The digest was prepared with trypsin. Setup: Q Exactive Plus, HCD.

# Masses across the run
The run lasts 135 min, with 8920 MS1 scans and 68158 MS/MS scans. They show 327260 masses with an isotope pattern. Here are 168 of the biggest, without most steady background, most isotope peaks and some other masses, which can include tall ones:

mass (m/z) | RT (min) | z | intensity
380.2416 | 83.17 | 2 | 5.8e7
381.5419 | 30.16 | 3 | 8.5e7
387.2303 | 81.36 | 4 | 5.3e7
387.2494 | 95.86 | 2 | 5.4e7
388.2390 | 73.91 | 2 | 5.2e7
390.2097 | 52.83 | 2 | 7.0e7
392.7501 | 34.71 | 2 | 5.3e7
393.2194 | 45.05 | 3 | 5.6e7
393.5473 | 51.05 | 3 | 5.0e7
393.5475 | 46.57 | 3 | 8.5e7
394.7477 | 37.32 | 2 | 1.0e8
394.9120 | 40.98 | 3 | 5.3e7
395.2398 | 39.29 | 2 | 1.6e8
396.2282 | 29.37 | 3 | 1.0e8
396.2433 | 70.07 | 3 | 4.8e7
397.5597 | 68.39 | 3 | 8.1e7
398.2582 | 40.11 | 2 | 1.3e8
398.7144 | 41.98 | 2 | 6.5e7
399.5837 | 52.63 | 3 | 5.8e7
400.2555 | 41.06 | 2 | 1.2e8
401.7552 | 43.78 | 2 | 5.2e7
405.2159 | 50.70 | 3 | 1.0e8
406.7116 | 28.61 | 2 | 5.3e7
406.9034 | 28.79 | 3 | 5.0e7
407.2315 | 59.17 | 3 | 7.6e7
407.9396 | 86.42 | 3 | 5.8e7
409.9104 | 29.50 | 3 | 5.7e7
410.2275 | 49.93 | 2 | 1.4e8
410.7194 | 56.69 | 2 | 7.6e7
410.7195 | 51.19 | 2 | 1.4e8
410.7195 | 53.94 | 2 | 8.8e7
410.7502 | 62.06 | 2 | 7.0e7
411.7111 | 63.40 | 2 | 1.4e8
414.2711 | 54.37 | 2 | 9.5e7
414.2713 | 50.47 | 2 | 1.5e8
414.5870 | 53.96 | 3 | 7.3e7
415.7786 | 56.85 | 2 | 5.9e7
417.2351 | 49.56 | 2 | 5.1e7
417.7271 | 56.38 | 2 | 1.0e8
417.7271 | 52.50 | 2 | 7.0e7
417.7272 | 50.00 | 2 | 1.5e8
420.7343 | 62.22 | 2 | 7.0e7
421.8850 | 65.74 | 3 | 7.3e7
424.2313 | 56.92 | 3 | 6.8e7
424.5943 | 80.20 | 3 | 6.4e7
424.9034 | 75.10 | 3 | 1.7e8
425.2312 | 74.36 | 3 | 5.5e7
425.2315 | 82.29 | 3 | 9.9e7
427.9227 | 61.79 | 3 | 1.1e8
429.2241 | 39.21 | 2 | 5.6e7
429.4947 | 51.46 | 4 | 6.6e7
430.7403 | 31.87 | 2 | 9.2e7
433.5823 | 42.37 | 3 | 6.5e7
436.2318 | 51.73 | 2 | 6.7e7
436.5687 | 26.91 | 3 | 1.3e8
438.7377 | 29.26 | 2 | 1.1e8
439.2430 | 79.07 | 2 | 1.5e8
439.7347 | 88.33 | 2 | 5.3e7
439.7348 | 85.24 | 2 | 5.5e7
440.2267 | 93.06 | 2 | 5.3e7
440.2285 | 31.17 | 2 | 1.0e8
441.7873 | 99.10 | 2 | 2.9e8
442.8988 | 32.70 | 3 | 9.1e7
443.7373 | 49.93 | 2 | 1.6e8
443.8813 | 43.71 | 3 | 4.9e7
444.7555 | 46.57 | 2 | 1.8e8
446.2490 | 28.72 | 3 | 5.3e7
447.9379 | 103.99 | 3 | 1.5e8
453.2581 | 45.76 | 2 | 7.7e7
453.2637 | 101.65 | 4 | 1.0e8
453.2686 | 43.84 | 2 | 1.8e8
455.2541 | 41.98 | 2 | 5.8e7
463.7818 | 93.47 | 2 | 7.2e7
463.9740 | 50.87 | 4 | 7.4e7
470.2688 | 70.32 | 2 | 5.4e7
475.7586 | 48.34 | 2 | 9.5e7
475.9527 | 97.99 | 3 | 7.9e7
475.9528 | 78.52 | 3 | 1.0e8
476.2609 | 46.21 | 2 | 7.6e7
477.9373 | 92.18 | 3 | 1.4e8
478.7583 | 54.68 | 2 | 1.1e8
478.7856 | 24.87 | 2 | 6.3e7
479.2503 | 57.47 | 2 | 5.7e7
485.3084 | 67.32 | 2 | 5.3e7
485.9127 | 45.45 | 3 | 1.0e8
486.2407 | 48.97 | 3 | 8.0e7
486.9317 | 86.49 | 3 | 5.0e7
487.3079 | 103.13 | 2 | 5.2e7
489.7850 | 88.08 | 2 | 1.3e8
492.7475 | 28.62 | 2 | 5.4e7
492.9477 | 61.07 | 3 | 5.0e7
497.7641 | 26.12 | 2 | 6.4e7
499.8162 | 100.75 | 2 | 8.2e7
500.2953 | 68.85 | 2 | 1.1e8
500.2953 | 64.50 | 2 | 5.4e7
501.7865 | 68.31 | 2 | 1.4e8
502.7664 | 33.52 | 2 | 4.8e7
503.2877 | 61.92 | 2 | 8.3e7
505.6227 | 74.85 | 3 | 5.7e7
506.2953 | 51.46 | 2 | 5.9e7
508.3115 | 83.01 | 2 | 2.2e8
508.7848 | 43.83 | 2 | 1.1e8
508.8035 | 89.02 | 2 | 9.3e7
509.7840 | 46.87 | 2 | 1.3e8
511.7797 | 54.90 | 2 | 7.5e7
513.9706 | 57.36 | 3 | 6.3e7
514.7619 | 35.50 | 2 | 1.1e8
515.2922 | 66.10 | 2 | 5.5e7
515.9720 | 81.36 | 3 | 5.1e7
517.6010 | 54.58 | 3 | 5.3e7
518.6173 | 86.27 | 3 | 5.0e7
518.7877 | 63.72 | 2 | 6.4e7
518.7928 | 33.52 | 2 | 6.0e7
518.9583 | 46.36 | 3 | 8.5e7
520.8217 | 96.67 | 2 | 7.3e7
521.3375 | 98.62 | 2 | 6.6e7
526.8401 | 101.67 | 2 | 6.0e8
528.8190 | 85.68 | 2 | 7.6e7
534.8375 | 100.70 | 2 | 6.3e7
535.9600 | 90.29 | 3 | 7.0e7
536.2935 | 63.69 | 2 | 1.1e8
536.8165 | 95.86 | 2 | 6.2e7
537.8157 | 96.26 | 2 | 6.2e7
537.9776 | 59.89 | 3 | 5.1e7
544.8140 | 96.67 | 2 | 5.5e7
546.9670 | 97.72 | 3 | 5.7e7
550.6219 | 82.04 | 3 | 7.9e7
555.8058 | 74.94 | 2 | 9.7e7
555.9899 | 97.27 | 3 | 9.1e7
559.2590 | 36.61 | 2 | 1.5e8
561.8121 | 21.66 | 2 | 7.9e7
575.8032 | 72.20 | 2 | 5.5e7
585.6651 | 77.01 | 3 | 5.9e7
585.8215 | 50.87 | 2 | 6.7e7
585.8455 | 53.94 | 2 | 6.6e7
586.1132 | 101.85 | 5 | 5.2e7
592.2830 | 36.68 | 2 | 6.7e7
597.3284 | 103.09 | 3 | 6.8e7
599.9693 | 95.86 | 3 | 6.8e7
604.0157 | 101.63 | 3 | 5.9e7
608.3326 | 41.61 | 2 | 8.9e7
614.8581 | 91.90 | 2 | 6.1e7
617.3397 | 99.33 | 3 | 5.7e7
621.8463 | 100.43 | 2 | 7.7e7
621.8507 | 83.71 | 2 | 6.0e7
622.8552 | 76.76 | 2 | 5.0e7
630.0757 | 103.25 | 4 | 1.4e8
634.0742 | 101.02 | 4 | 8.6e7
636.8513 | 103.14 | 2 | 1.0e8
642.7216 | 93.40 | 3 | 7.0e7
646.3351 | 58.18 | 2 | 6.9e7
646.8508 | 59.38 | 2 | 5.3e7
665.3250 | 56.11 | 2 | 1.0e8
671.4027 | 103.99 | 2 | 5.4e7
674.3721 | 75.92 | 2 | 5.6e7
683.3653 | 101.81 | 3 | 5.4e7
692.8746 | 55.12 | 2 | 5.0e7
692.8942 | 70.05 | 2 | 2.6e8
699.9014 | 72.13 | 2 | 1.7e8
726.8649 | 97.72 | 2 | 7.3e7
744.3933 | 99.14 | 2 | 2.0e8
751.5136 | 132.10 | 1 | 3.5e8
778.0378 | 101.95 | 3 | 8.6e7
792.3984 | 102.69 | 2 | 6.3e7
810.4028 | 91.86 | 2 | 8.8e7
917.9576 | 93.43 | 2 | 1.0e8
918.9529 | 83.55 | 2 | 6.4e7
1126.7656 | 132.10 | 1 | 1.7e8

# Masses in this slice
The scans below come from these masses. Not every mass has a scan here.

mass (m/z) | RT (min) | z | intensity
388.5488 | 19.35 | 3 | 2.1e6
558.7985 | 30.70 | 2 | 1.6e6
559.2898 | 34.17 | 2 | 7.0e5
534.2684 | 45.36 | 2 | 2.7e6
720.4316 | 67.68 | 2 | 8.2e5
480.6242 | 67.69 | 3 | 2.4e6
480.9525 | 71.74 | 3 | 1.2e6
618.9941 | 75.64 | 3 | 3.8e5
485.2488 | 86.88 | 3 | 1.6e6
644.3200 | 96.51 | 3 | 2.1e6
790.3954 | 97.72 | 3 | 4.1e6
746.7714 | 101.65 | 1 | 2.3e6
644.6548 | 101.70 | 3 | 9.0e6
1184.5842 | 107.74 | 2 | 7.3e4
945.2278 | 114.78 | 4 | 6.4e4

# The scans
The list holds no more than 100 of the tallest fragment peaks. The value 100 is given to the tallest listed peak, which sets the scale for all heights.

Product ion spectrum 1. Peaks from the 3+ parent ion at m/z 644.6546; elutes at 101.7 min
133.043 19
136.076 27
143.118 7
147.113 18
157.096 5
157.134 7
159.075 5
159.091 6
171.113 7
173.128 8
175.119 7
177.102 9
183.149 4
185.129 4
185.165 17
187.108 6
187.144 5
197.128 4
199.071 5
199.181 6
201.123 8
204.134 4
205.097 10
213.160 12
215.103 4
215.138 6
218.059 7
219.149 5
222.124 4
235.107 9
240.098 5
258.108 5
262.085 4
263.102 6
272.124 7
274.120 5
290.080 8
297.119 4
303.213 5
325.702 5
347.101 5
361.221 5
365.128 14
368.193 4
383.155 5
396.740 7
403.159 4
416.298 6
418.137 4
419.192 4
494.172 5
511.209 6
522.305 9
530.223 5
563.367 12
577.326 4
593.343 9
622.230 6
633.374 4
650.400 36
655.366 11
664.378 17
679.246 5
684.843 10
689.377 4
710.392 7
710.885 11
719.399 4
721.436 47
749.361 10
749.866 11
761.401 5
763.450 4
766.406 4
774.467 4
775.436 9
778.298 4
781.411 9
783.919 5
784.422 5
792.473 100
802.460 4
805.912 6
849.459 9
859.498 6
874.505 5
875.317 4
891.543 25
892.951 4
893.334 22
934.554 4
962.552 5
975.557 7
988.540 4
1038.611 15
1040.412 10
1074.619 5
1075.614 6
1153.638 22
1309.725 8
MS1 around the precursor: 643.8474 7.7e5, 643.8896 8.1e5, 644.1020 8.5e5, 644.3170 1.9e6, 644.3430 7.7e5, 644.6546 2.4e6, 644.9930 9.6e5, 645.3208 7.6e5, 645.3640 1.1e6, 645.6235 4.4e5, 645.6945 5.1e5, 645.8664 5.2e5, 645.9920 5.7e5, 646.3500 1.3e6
First choice: FGC(cam)EQGVDFVAASFIRK with an M+1 precursor [99%]
What each peak is: immonium C(cam) = 133.043, int. VA-CO = 143.118, y1+ = 147.113, int. GV = 157.096, int. AS = 159.075, int. VA = 171.113, a2+ = 177.102, int. VD-CO = 187.108, b2+ = 205.097, int. VD = 215.103, int. GC(cam) = 218.059, int. SF = 235.107, int. EQ-H2O = 240.098, int. EQ = 258.108, int. C(cam)E-CO = 262.085, int. DF = 263.102, int. GVD = 272.124, int. C(cam)E = 290.080, y2+ = 303.213, y5++ = 325.702, int. GC(cam)E = 347.101, y6++ = 361.221, b3+ = 365.128, y7++ = 396.740, y3+ = 416.298, int. C(cam)EQ = 418.137, int. GVDF = 419.192, b4+ = 494.172, y4+ = 563.367, y10++ = 577.326, b5+ = 622.230, y5-NH3+ = 633.374, y5+ = 650.400, y12++ = 655.366, b6+ = 679.246, y13-H2O++ = 710.392, y13-NH3++ = 710.885, y13++ = 719.399, y6+ = 721.436, y7-H2O+ = 774.467, y14++ = 783.919, y14++ 13C = 784.422, y7+ = 792.473, y8-NH3+ = 874.505, y8+ = 891.543, y9+ = 1038.611, b9+ = 1040.412, y10+ = 1153.638, y12+ = 1309.725

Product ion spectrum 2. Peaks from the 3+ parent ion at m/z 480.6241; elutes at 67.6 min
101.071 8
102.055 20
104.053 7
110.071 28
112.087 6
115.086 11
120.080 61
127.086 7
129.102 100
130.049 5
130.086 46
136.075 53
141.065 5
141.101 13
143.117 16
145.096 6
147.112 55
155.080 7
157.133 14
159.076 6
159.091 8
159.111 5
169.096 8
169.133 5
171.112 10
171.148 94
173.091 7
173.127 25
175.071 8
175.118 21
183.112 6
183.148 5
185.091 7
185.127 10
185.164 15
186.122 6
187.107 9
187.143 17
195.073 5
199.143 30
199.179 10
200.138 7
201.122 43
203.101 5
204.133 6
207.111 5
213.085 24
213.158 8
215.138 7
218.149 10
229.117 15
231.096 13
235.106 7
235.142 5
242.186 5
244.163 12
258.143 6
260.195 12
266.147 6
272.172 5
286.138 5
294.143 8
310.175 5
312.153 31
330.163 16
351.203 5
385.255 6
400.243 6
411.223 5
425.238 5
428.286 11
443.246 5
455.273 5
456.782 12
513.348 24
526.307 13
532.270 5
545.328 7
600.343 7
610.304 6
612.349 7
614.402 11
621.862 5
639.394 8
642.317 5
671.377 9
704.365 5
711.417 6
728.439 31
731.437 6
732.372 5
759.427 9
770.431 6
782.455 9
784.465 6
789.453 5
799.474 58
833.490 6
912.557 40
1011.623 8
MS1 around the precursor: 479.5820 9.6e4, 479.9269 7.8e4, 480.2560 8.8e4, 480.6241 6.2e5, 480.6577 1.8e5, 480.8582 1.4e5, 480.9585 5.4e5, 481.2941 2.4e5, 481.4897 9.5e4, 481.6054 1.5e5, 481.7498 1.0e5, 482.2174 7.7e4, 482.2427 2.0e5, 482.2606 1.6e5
First choice: VVETVLANTPLRK [98%]
What each peak is: immonium E = 102.055, immonium R-NH3 = 112.087, y1-H2O+ = 129.102, y1-NH3+ = 130.086, y1+ = 147.112, a2+ = 171.148, b2+ = 199.143, y3-NH3++ = 200.138, b3-H2O+ = 310.175, int. VET-H2O = 312.153, int. VET = 330.163, y7++ = 400.243, b4-H2O+ = 411.223, int. ETVL = 443.246, y8++ = 456.782, y4+ = 513.348, y6-NH3+ = 711.417, y6+ = 728.439, y7+ = 799.474, y8+ = 912.557, y9+ = 1011.623

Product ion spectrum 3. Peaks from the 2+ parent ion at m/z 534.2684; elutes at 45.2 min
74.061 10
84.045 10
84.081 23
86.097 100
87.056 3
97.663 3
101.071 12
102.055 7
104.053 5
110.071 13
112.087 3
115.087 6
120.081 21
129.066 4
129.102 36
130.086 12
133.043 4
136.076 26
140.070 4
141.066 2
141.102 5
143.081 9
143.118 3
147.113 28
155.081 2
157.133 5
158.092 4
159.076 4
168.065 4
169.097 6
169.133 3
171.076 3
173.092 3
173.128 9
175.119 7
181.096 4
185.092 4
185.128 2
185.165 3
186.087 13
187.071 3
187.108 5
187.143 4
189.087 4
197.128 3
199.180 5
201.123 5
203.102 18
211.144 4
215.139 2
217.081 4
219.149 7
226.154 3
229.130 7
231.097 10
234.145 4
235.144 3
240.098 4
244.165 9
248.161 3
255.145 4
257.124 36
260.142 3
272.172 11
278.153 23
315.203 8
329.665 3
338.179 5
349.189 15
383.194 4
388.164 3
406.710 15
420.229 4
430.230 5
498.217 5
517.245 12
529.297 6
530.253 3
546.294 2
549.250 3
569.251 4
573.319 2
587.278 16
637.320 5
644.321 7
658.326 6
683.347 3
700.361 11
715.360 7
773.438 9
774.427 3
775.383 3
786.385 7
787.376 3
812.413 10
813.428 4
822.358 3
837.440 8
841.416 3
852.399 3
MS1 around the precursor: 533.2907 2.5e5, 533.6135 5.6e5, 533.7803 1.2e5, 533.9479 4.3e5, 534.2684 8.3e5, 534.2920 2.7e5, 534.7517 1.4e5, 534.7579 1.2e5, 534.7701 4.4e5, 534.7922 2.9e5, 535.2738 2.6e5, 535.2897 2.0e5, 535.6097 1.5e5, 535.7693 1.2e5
First choice: TESIEM(ox)LTK [30%]
What each peak is: a1+ = 74.061, immonium E-H2O = 84.045, immonium K-NH3 = 84.081, immonium L/I = 86.097, immonium E = 102.055, immonium M = 104.053, y1-H2O+ = 129.102, y1-NH3+ = 130.086, y1+ = 147.113, a2+ = 203.102, b2+ = 231.097, y2+ = 248.161, y5+ = 637.320, y7-CH4SO+ = 773.438, y7+ = 837.440

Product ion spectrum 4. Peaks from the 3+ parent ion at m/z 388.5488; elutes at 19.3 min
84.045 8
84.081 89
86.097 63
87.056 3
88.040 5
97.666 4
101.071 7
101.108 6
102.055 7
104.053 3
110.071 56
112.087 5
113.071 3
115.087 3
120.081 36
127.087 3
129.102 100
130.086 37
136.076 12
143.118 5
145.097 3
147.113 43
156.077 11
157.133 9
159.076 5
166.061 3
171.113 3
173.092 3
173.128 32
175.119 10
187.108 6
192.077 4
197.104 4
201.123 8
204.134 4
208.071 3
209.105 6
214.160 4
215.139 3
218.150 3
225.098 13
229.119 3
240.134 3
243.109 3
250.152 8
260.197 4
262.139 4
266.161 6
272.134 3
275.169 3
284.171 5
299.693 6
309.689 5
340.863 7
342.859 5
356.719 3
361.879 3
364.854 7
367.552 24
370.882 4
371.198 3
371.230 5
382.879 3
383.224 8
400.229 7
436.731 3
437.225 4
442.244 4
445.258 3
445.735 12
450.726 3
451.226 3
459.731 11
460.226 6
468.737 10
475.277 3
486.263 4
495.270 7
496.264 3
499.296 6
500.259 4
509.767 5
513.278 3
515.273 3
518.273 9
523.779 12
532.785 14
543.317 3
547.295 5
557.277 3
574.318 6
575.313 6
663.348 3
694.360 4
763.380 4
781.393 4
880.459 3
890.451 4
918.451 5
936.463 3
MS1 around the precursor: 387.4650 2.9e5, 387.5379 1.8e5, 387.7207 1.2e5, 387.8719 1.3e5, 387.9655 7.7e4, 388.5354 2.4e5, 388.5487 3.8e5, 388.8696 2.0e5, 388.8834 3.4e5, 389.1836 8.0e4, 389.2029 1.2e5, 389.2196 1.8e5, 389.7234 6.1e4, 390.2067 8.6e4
First choice: VKRDFFSHK [99%]
What each peak is: immonium K-NH3 = 84.081, immonium D = 88.040, immonium K = 101.108, immonium H = 110.071, immonium R-NH3 = 112.087, immonium F = 120.081, y1-H2O+ = 129.102, y1-NH3+ = 130.086, y1+ = 147.113, b4++ = 250.152, y2-H2O+ = 266.161, y2+ = 284.171, y3+ = 371.198, int. KRD = 400.229, y7-H2O++ = 459.731, y7-NH3++ = 460.226, y7++ = 468.737, b4+ = 499.296, y4-H2O+ = 500.259, y4+ = 518.273, y8-H2O++ = 523.779, y8++ = 532.785, int. KRDF = 547.295, b7+ = 880.459, y7-H2O+ = 918.451, y7+ = 936.463

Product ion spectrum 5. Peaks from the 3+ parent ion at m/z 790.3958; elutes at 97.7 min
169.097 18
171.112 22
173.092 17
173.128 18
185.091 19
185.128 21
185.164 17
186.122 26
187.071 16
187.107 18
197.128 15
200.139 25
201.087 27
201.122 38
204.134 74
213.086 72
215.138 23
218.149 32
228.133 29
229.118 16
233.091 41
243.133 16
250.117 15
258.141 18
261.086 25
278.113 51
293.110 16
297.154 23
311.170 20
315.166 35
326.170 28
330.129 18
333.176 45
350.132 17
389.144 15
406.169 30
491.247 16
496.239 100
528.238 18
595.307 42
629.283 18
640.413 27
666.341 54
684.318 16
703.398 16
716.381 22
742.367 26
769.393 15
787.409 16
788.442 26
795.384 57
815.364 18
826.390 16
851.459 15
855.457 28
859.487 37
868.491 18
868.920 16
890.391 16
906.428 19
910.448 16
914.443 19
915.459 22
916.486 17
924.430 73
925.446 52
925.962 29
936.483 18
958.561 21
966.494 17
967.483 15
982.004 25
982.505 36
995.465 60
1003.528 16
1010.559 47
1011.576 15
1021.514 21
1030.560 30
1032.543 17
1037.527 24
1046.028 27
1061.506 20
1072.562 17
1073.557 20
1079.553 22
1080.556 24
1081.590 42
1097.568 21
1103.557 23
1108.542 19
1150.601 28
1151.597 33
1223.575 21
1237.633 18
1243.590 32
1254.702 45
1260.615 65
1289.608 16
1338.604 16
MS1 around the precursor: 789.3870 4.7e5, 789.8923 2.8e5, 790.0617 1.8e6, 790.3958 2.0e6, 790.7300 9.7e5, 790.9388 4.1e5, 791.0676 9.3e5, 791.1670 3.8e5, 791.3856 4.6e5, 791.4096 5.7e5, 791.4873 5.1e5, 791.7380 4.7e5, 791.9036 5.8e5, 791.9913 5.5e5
First choice: YNQLLRIEDDLAEEAVYEGK with an M+1 precursor [99%]
What each peak is: y2-H2O+ = 186.122, y2-NH3+ = 187.107, y2+ = 204.134, a2+ = 250.117, b2-NH3+ = 261.086, b2+ = 278.113, y3-H2O+ = 315.166, int. AEE = 330.129, y3+ = 333.176, int. YEG = 350.132, b3-NH3+ = 389.144, b3+ = 406.169, y4+ = 496.239, y5+ = 595.307, y6+ = 666.341, b6+ = 788.442, y7+ = 795.384, y15++ = 868.920, y8-H2O+ = 906.428, y8+ = 924.430, y17++ = 982.004, y17++ 13C = 982.505, y9+ = 995.465, b8+ = 1030.560, y18-NH3++ = 1037.527, y18++ = 1046.028, y10+ = 1108.542, y11+ = 1223.575, b10-NH3+ = 1243.590, b10+ = 1260.615, y12+ = 1338.604

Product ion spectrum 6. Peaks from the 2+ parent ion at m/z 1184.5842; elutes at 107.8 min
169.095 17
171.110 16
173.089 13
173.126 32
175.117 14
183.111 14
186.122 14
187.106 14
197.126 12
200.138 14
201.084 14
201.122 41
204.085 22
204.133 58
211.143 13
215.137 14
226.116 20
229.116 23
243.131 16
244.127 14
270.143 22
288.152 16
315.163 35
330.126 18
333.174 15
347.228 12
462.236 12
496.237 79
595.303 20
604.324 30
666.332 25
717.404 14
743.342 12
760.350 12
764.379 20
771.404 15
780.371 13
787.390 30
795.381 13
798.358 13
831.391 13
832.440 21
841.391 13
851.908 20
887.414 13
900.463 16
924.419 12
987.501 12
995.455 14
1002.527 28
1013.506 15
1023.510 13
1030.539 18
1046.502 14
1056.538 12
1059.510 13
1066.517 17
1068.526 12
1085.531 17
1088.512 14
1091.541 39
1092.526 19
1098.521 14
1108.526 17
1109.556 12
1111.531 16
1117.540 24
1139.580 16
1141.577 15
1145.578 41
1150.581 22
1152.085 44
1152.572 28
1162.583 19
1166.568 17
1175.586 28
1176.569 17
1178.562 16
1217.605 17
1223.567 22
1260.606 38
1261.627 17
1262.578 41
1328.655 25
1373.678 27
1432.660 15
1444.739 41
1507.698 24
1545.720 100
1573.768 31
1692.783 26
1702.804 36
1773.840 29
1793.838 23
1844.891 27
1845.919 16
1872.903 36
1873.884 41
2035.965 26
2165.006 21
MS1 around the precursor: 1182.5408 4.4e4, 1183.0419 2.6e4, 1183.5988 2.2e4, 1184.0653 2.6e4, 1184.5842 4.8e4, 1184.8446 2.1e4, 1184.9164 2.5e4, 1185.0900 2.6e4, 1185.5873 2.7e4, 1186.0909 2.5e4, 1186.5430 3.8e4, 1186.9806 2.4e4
First choice: YNQLLRIEDDLAEEAVYEGK [99%]
What each peak is: y2-H2O+ = 186.122, y2-NH3+ = 187.106, y2+ = 204.133, y3-H2O+ = 315.163, int. AEE = 330.126, y3+ = 333.174, y4+ = 496.237, y5+ = 595.303, y6+ = 666.332, b6-NH3+ = 771.404, b13++ = 787.390, y7+ = 795.381, b14++ = 851.908, b15++ = 887.414, y8+ = 924.419, y9+ = 995.455, b8+ = 1030.539, y10+ = 1108.526, b19++ = 1111.531, b9+ = 1145.578, prec-H2O++ = 1175.586, y11+ = 1223.567, b10+ = 1260.606, b11+ = 1373.678, b12+ = 1444.739, b13+ = 1573.768, b14+ = 1702.804, b15+ = 1773.840, b16+ = 1872.903, b17+ = 2035.965, b18+ = 2165.006

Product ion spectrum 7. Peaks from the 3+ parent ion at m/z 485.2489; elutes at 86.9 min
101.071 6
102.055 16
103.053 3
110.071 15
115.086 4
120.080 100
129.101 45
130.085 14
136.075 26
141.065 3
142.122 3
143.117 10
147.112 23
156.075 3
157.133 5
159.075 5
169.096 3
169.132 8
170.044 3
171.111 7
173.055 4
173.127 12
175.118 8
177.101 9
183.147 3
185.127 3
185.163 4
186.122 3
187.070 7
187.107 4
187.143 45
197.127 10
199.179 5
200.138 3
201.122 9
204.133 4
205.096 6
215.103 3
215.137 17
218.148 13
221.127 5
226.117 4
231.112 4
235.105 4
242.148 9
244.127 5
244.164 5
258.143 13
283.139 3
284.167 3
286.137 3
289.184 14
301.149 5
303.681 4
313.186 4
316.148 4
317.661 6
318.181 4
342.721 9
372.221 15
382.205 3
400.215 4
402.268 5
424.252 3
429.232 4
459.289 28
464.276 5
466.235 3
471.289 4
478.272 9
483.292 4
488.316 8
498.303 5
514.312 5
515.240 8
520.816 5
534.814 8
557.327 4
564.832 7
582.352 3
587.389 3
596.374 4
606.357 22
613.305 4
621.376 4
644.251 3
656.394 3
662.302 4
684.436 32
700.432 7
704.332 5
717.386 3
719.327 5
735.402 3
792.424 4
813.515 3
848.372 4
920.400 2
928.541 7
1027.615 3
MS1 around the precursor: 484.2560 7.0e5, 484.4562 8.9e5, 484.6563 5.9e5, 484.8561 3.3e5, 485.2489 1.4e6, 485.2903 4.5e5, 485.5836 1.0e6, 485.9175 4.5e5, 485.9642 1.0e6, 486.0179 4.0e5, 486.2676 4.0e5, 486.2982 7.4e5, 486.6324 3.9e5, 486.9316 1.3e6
First choice: GN(deam)KVDFGEFGLAAK [98%]
What each peak is: immonium E = 102.055, immonium F = 120.080, y1-H2O+ = 129.101, y1-NH3+ = 130.085, y1+ = 147.112, b2+ = 173.055, y2-H2O+ = 200.138, y2-NH3+ = 201.122, y2+ = 218.148, int. GLA = 242.148, b3-H2O+ = 283.139, y3+ = 289.184, b3+ = 301.149, y6++ = 303.681, int. GLAA = 313.186, int. FGL = 318.181, a4+ = 372.221, b4-H2O+ = 382.205, b4+ = 400.215, y4+ = 402.268, y5+ = 459.289, y13+++ = 466.235, b5+ = 515.240, y6+ = 606.357, b6+ = 662.302, y7-H2O+ = 717.386, b7+ = 719.327, y7+ = 735.402, y8+ = 792.424, b8+ = 848.372

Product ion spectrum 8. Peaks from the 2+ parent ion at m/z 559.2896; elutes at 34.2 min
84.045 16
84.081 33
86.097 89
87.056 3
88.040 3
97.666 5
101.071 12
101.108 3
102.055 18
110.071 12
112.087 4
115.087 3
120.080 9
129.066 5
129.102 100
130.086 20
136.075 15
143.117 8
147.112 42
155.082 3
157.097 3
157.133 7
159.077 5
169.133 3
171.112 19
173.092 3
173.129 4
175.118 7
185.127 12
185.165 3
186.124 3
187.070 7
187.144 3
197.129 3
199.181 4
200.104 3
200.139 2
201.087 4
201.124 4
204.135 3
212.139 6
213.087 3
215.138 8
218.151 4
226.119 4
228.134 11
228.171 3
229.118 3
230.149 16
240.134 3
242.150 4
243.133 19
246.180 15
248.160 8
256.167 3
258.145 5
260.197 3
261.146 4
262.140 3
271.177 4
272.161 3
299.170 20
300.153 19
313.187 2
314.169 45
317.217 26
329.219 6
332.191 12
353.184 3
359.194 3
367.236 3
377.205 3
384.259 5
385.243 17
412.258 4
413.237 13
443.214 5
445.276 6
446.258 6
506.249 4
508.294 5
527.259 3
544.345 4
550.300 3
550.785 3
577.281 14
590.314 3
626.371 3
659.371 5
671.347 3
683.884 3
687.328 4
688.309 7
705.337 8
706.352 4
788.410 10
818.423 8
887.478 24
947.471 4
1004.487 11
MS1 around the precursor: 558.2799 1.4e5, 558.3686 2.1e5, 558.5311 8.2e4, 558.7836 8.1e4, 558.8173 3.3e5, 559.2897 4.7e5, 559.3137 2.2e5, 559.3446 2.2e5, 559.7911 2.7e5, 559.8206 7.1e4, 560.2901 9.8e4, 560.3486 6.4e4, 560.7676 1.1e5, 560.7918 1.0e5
First choice: LGQ(deam)LQAEETK [99%]
What each peak is: immonium E-H2O = 84.045, immonium K-NH3 = 84.081, immonium L/I = 86.097, immonium Q = 101.071, immonium K = 101.108, immonium E = 102.055, y1-H2O+ = 129.102, y1-NH3+ = 130.086, a2+ = 143.117, y1+ = 147.112, b2+ = 171.112, y2-H2O+ = 230.149, y2+ = 248.160, a3+ = 272.161, b3+ = 300.153, int. LQA = 313.187, y3-H2O+ = 359.194, y3+ = 377.205, a4+ = 385.243, b4+ = 413.237, y4+ = 506.249, prec-NH3++ = 550.785, y5+ = 577.281, y6-H2O+ = 687.328, y6-NH3+ = 688.309, y6+ = 705.337, y7+ = 818.423, y8+ = 947.471, y9+ = 1004.487

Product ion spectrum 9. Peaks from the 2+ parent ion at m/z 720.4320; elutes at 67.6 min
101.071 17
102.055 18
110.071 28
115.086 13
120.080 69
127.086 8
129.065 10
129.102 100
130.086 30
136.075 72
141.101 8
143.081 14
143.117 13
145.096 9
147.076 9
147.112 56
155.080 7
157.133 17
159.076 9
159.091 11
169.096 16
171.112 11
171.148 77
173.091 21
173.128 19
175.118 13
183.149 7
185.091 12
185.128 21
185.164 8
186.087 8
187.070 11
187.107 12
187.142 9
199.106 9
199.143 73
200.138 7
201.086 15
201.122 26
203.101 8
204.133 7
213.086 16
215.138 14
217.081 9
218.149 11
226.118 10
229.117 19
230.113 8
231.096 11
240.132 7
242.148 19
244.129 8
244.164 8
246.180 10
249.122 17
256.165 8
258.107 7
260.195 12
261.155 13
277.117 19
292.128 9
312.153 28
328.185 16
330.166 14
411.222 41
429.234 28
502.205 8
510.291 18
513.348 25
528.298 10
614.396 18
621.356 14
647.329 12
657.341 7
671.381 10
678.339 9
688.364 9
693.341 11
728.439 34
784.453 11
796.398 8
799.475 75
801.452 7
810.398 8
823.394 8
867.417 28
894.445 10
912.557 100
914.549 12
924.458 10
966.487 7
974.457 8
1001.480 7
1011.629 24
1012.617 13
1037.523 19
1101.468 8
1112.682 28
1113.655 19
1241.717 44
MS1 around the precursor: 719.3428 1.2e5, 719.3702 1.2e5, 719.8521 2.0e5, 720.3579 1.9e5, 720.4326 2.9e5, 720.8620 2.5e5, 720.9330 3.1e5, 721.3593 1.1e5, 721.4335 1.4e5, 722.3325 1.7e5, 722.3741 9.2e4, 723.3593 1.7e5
Same neutral mass as scan 2, at another charge and at about the same time. The peaks in common include scan 2's b2+, y1+, y4+, y6+, y7+, y8+ and y9+.
First choice: VVETVLANTPLRK [99%]
What each peak is: immonium E = 102.055, y1-H2O+ = 129.102, y1-NH3+ = 130.086, y1+ = 147.112, a2+ = 171.148, b2+ = 199.143, int. VET-H2O = 312.153, b3+ = 328.185, int. VET = 330.166, b4-H2O+ = 411.222, b4+ = 429.234, b5-H2O+ = 510.291, y4+ = 513.348, b5+ = 528.298, y5+ = 614.396, y11++ = 621.356, y6+ = 728.439, y7+ = 799.475, y8+ = 912.557, y9+ = 1011.629, y10+ = 1112.682, y11+ = 1241.717

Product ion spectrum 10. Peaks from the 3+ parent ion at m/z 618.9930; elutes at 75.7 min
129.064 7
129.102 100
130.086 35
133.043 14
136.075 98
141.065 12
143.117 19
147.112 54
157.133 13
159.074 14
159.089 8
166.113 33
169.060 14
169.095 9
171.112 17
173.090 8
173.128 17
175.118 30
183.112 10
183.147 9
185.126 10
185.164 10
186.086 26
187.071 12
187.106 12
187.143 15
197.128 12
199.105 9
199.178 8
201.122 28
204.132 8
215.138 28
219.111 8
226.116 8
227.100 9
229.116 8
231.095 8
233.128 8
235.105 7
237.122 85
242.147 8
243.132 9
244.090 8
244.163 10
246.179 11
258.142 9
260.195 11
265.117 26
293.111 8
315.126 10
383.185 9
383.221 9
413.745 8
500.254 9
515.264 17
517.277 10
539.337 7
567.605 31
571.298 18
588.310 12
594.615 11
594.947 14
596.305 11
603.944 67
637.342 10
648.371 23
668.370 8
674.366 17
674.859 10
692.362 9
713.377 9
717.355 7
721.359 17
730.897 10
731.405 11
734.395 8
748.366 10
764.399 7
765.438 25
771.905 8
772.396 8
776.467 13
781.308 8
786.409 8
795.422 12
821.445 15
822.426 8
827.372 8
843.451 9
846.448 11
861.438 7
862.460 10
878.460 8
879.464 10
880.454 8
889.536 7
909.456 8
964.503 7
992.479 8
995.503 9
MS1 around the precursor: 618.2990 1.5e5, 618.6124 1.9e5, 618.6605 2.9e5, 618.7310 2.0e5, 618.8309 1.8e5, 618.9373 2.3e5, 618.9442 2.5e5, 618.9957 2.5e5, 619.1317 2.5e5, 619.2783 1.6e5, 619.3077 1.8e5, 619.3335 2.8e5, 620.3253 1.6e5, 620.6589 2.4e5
First choice: TYELGENGTIKPYGALK with an M+1 precursor [45%]; alternatively TYELGENSAIKPYGALK with an M+1 precursor [40%]
What each peak is, assuming the first: y1-H2O+ = 129.102, y1-NH3+ = 130.086, immonium Y = 136.075, y1+ = 147.112, a2+ = 237.122, int. GAL = 242.147, y2+ = 260.195, b2+ = 265.117, y12-NH3++ = 637.342, y6+ = 648.371, y13++ = 674.366, y14++ = 730.897, y14++ 13C = 731.405, y7+ = 776.467, y15-H2O++ = 786.409, y15++ = 795.422, y8+ = 889.536

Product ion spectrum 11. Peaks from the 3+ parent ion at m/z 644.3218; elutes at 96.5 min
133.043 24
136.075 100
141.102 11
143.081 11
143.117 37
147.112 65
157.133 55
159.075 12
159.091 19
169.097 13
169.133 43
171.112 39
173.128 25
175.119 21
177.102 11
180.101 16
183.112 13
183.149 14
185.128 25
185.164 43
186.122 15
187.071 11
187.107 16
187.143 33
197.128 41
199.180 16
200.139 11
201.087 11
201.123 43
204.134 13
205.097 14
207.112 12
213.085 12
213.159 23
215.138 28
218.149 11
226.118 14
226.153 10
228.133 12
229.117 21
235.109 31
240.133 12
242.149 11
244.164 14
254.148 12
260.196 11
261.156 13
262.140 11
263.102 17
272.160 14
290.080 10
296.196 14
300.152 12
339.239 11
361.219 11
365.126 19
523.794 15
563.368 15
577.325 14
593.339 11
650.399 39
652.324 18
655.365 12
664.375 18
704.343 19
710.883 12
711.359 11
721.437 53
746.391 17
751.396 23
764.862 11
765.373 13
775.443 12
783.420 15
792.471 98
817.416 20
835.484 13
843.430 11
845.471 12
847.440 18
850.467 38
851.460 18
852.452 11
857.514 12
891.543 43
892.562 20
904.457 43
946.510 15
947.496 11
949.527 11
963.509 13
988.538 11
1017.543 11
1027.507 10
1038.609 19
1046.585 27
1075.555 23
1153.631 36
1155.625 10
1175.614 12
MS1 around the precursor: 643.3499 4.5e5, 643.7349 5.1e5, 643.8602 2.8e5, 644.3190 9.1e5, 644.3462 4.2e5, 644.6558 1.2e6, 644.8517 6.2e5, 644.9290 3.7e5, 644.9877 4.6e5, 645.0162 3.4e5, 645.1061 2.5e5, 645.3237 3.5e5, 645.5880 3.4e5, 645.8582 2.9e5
First choice: FGC(cam)EQGVDFVAASFIRK [99%]
What each peak is: immonium C(cam) = 133.043, y1+ = 147.112, a2+ = 177.102, y3-NH3++ = 200.139, b2+ = 205.097, int. VAA = 242.149, y6++ = 361.219, b3+ = 365.126, y4+ = 563.368, y10++ = 577.325, y5+ = 650.399, y12++ = 655.365, y13-NH3++ = 710.883, y6+ = 721.437, y7-NH3+ = 775.443, y7+ = 792.471, y8+ = 891.543, y9+ = 1038.609, y10+ = 1153.631

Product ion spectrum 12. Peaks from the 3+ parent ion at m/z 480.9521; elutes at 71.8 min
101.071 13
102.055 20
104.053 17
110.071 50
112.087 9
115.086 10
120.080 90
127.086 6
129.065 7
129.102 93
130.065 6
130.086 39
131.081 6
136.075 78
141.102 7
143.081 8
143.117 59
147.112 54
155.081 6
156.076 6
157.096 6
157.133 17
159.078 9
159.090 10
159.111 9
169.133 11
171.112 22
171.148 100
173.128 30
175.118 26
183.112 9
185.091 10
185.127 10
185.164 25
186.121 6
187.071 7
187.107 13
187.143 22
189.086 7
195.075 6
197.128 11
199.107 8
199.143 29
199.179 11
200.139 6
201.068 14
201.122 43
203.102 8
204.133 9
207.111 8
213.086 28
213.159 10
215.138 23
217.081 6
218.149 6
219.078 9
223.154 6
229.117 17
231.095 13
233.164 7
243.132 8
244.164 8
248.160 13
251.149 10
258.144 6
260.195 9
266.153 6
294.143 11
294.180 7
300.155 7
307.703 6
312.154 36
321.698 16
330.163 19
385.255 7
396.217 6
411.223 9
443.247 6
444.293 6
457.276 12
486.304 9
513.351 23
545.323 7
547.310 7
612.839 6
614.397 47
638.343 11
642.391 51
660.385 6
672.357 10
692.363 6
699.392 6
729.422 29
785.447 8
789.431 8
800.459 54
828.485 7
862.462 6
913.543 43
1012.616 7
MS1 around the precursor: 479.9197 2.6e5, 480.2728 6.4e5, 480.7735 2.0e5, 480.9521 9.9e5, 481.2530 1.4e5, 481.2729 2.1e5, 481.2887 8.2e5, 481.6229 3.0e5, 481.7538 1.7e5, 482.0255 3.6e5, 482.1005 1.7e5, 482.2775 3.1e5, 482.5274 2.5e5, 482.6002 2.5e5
Compared with scan 2, the neutral mass is about 0.98 Da heavier. Recurring here: that scan's b2+, y1+ and y4+. Shifted by that mass, divided by the ion's charge: that scan's y6+ to 729.422, y7+ to 800.459, y8+ to 913.543, y8++ to 457.276, y9+ to 1012.616.
First choice: VVETVLAN(deam)TPLRK [99%]
What each peak is: immonium E = 102.055, immonium R-NH3 = 112.087, y1-H2O+ = 129.102, y1-NH3+ = 130.086, y1+ = 147.112, a2+ = 171.148, b2+ = 199.143, y3-NH3++ = 200.139, int. LAN(deam) = 300.155, y5++ = 307.703, int. VET-H2O = 312.154, int. VET = 330.163, b4-H2O+ = 411.223, int. ETVL = 443.247, y8++ = 457.276, y4+ = 513.351, y5+ = 614.397, y6+ = 729.422, y7+ = 800.459, y8+ = 913.543, y9+ = 1012.616

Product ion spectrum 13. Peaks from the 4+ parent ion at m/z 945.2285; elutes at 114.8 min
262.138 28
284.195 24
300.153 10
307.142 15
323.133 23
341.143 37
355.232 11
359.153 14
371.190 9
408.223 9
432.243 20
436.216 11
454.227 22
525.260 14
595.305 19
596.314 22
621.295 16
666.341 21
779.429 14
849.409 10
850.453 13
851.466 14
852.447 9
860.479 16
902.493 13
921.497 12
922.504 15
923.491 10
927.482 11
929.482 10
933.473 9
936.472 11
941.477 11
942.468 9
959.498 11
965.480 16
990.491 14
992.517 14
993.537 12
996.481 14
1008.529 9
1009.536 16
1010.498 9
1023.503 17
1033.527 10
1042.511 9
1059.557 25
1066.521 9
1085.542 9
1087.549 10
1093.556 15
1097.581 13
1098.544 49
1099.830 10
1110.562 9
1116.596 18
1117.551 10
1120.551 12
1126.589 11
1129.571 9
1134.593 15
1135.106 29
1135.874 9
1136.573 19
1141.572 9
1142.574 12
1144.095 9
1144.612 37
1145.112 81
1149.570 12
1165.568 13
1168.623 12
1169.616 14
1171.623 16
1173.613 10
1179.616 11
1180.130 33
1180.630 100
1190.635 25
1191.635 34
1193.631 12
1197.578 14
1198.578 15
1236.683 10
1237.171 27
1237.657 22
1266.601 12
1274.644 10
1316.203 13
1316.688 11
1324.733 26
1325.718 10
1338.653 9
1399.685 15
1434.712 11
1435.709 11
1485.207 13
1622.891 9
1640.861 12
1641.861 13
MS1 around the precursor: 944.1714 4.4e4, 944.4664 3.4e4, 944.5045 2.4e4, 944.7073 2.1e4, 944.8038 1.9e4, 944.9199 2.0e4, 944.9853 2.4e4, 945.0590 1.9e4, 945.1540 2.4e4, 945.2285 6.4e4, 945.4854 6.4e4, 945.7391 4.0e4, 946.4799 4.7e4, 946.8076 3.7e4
First choice: AIVAEPEVGLGPLHTTFDGRGNAYTTLFLDSQVC(cam)K with an M+1 precursor [90%]
What each peak is: b3+ = 284.195, y2+ = 307.142, b4+ = 355.232, y5+ = 621.295, y7+ = 849.409, y25+++ = 933.473, y17++ = 965.480, y8+ = 996.481, b21++ = 1059.557, y30+++ = 1098.544, b22++ = 1116.596, y31+++ = 1141.572, y21++ = 1197.578, y25++ = 1399.685

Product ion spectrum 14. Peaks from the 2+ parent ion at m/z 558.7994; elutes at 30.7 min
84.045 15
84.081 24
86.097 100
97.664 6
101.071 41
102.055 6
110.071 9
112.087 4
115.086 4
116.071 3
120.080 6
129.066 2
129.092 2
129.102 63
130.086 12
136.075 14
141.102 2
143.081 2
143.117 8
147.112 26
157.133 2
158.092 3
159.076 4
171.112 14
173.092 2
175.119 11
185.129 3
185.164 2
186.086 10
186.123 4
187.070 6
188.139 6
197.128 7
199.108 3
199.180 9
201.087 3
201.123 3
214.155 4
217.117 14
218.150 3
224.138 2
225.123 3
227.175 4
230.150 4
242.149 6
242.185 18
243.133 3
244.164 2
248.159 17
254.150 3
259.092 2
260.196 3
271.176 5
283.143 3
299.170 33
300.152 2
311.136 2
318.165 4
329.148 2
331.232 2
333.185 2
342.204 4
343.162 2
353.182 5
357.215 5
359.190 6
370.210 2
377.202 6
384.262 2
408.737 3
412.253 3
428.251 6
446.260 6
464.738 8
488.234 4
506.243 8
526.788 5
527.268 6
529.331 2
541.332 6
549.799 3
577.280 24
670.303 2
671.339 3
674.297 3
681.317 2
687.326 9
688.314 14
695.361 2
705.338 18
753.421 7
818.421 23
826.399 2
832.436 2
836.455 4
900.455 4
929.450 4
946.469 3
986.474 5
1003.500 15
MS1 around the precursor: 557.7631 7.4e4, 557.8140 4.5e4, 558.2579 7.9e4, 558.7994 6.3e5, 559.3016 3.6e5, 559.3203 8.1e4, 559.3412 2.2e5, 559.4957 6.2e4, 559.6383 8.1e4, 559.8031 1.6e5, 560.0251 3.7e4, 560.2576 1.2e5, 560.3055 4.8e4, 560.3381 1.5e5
Compared with scan 8, the neutral mass is about 0.98 Da lighter. The peaks in common include scan 8's b2+, y1+, y2+, y3+, y4+, y5+, y6+ and y7+. Shifted by that mass: that scan's b3+ to 299.170, b4+ to 412.253, y9+ to 1003.500.
First choice: LGQLQAEETK [99%]
What each peak is: immonium E-H2O = 84.045, immonium K-NH3 = 84.081, immonium L/I = 86.097, immonium Q = 101.071, immonium E = 102.055, y1-H2O+ = 129.102, y1-NH3+ = 130.086, a2+ = 143.117, y1+ = 147.112, int. GQ-CO = 158.092, b2+ = 171.112, int. AE-CO = 173.092, int. GQ = 186.086, int. AE = 201.087, int. QL-CO = 214.155, y2-H2O+ = 230.150, int. QL = 242.149, y2+ = 248.159, int. EE = 259.092, a3+ = 271.176, b3+ = 299.170, y3-H2O+ = 359.190, int. QLQ = 370.210, y3+ = 377.202, a4+ = 384.262, b4+ = 412.253, y8-H2O++ = 464.738, y4-H2O+ = 488.234, y4+ = 506.243, y5+ = 577.280, y6-H2O+ = 687.326, y6-NH3+ = 688.314, y6+ = 705.338, y7+ = 818.421, y8-NH3+ = 929.450, y9-NH3+ = 986.474, y9+ = 1003.500

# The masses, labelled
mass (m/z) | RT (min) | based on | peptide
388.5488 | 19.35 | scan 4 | VKRDFFSHK
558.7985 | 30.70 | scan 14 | LGQLQAEETK
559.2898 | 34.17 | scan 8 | LGQ(deam)LQAEETK
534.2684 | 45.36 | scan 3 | TESIEM(ox)LTK (only a guess)
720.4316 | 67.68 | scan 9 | VVETVLANTPLRK
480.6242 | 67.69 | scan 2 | VVETVLANTPLRK
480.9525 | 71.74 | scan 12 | VVETVLAN(deam)TPLRK
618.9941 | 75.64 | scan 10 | TYELGENGTIKPYGALK with an M+1 precursor (only a guess)
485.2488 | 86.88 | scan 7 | GN(deam)KVDFGEFGLAAK
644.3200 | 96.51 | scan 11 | FGC(cam)EQGVDFVAASFIRK
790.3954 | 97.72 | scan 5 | YNQLLRIEDDLAEEAVYEGK with an M+1 precursor
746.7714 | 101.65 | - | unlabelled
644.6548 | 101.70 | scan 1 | FGC(cam)EQGVDFVAASFIRK with an M+1 precursor
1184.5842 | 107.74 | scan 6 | YNQLLRIEDDLAEEAVYEGK
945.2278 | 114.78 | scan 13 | AIVAEPEVGLGPLHTTFDGRGNAYTTLFLDSQVC(cam)K with an M+1 precursor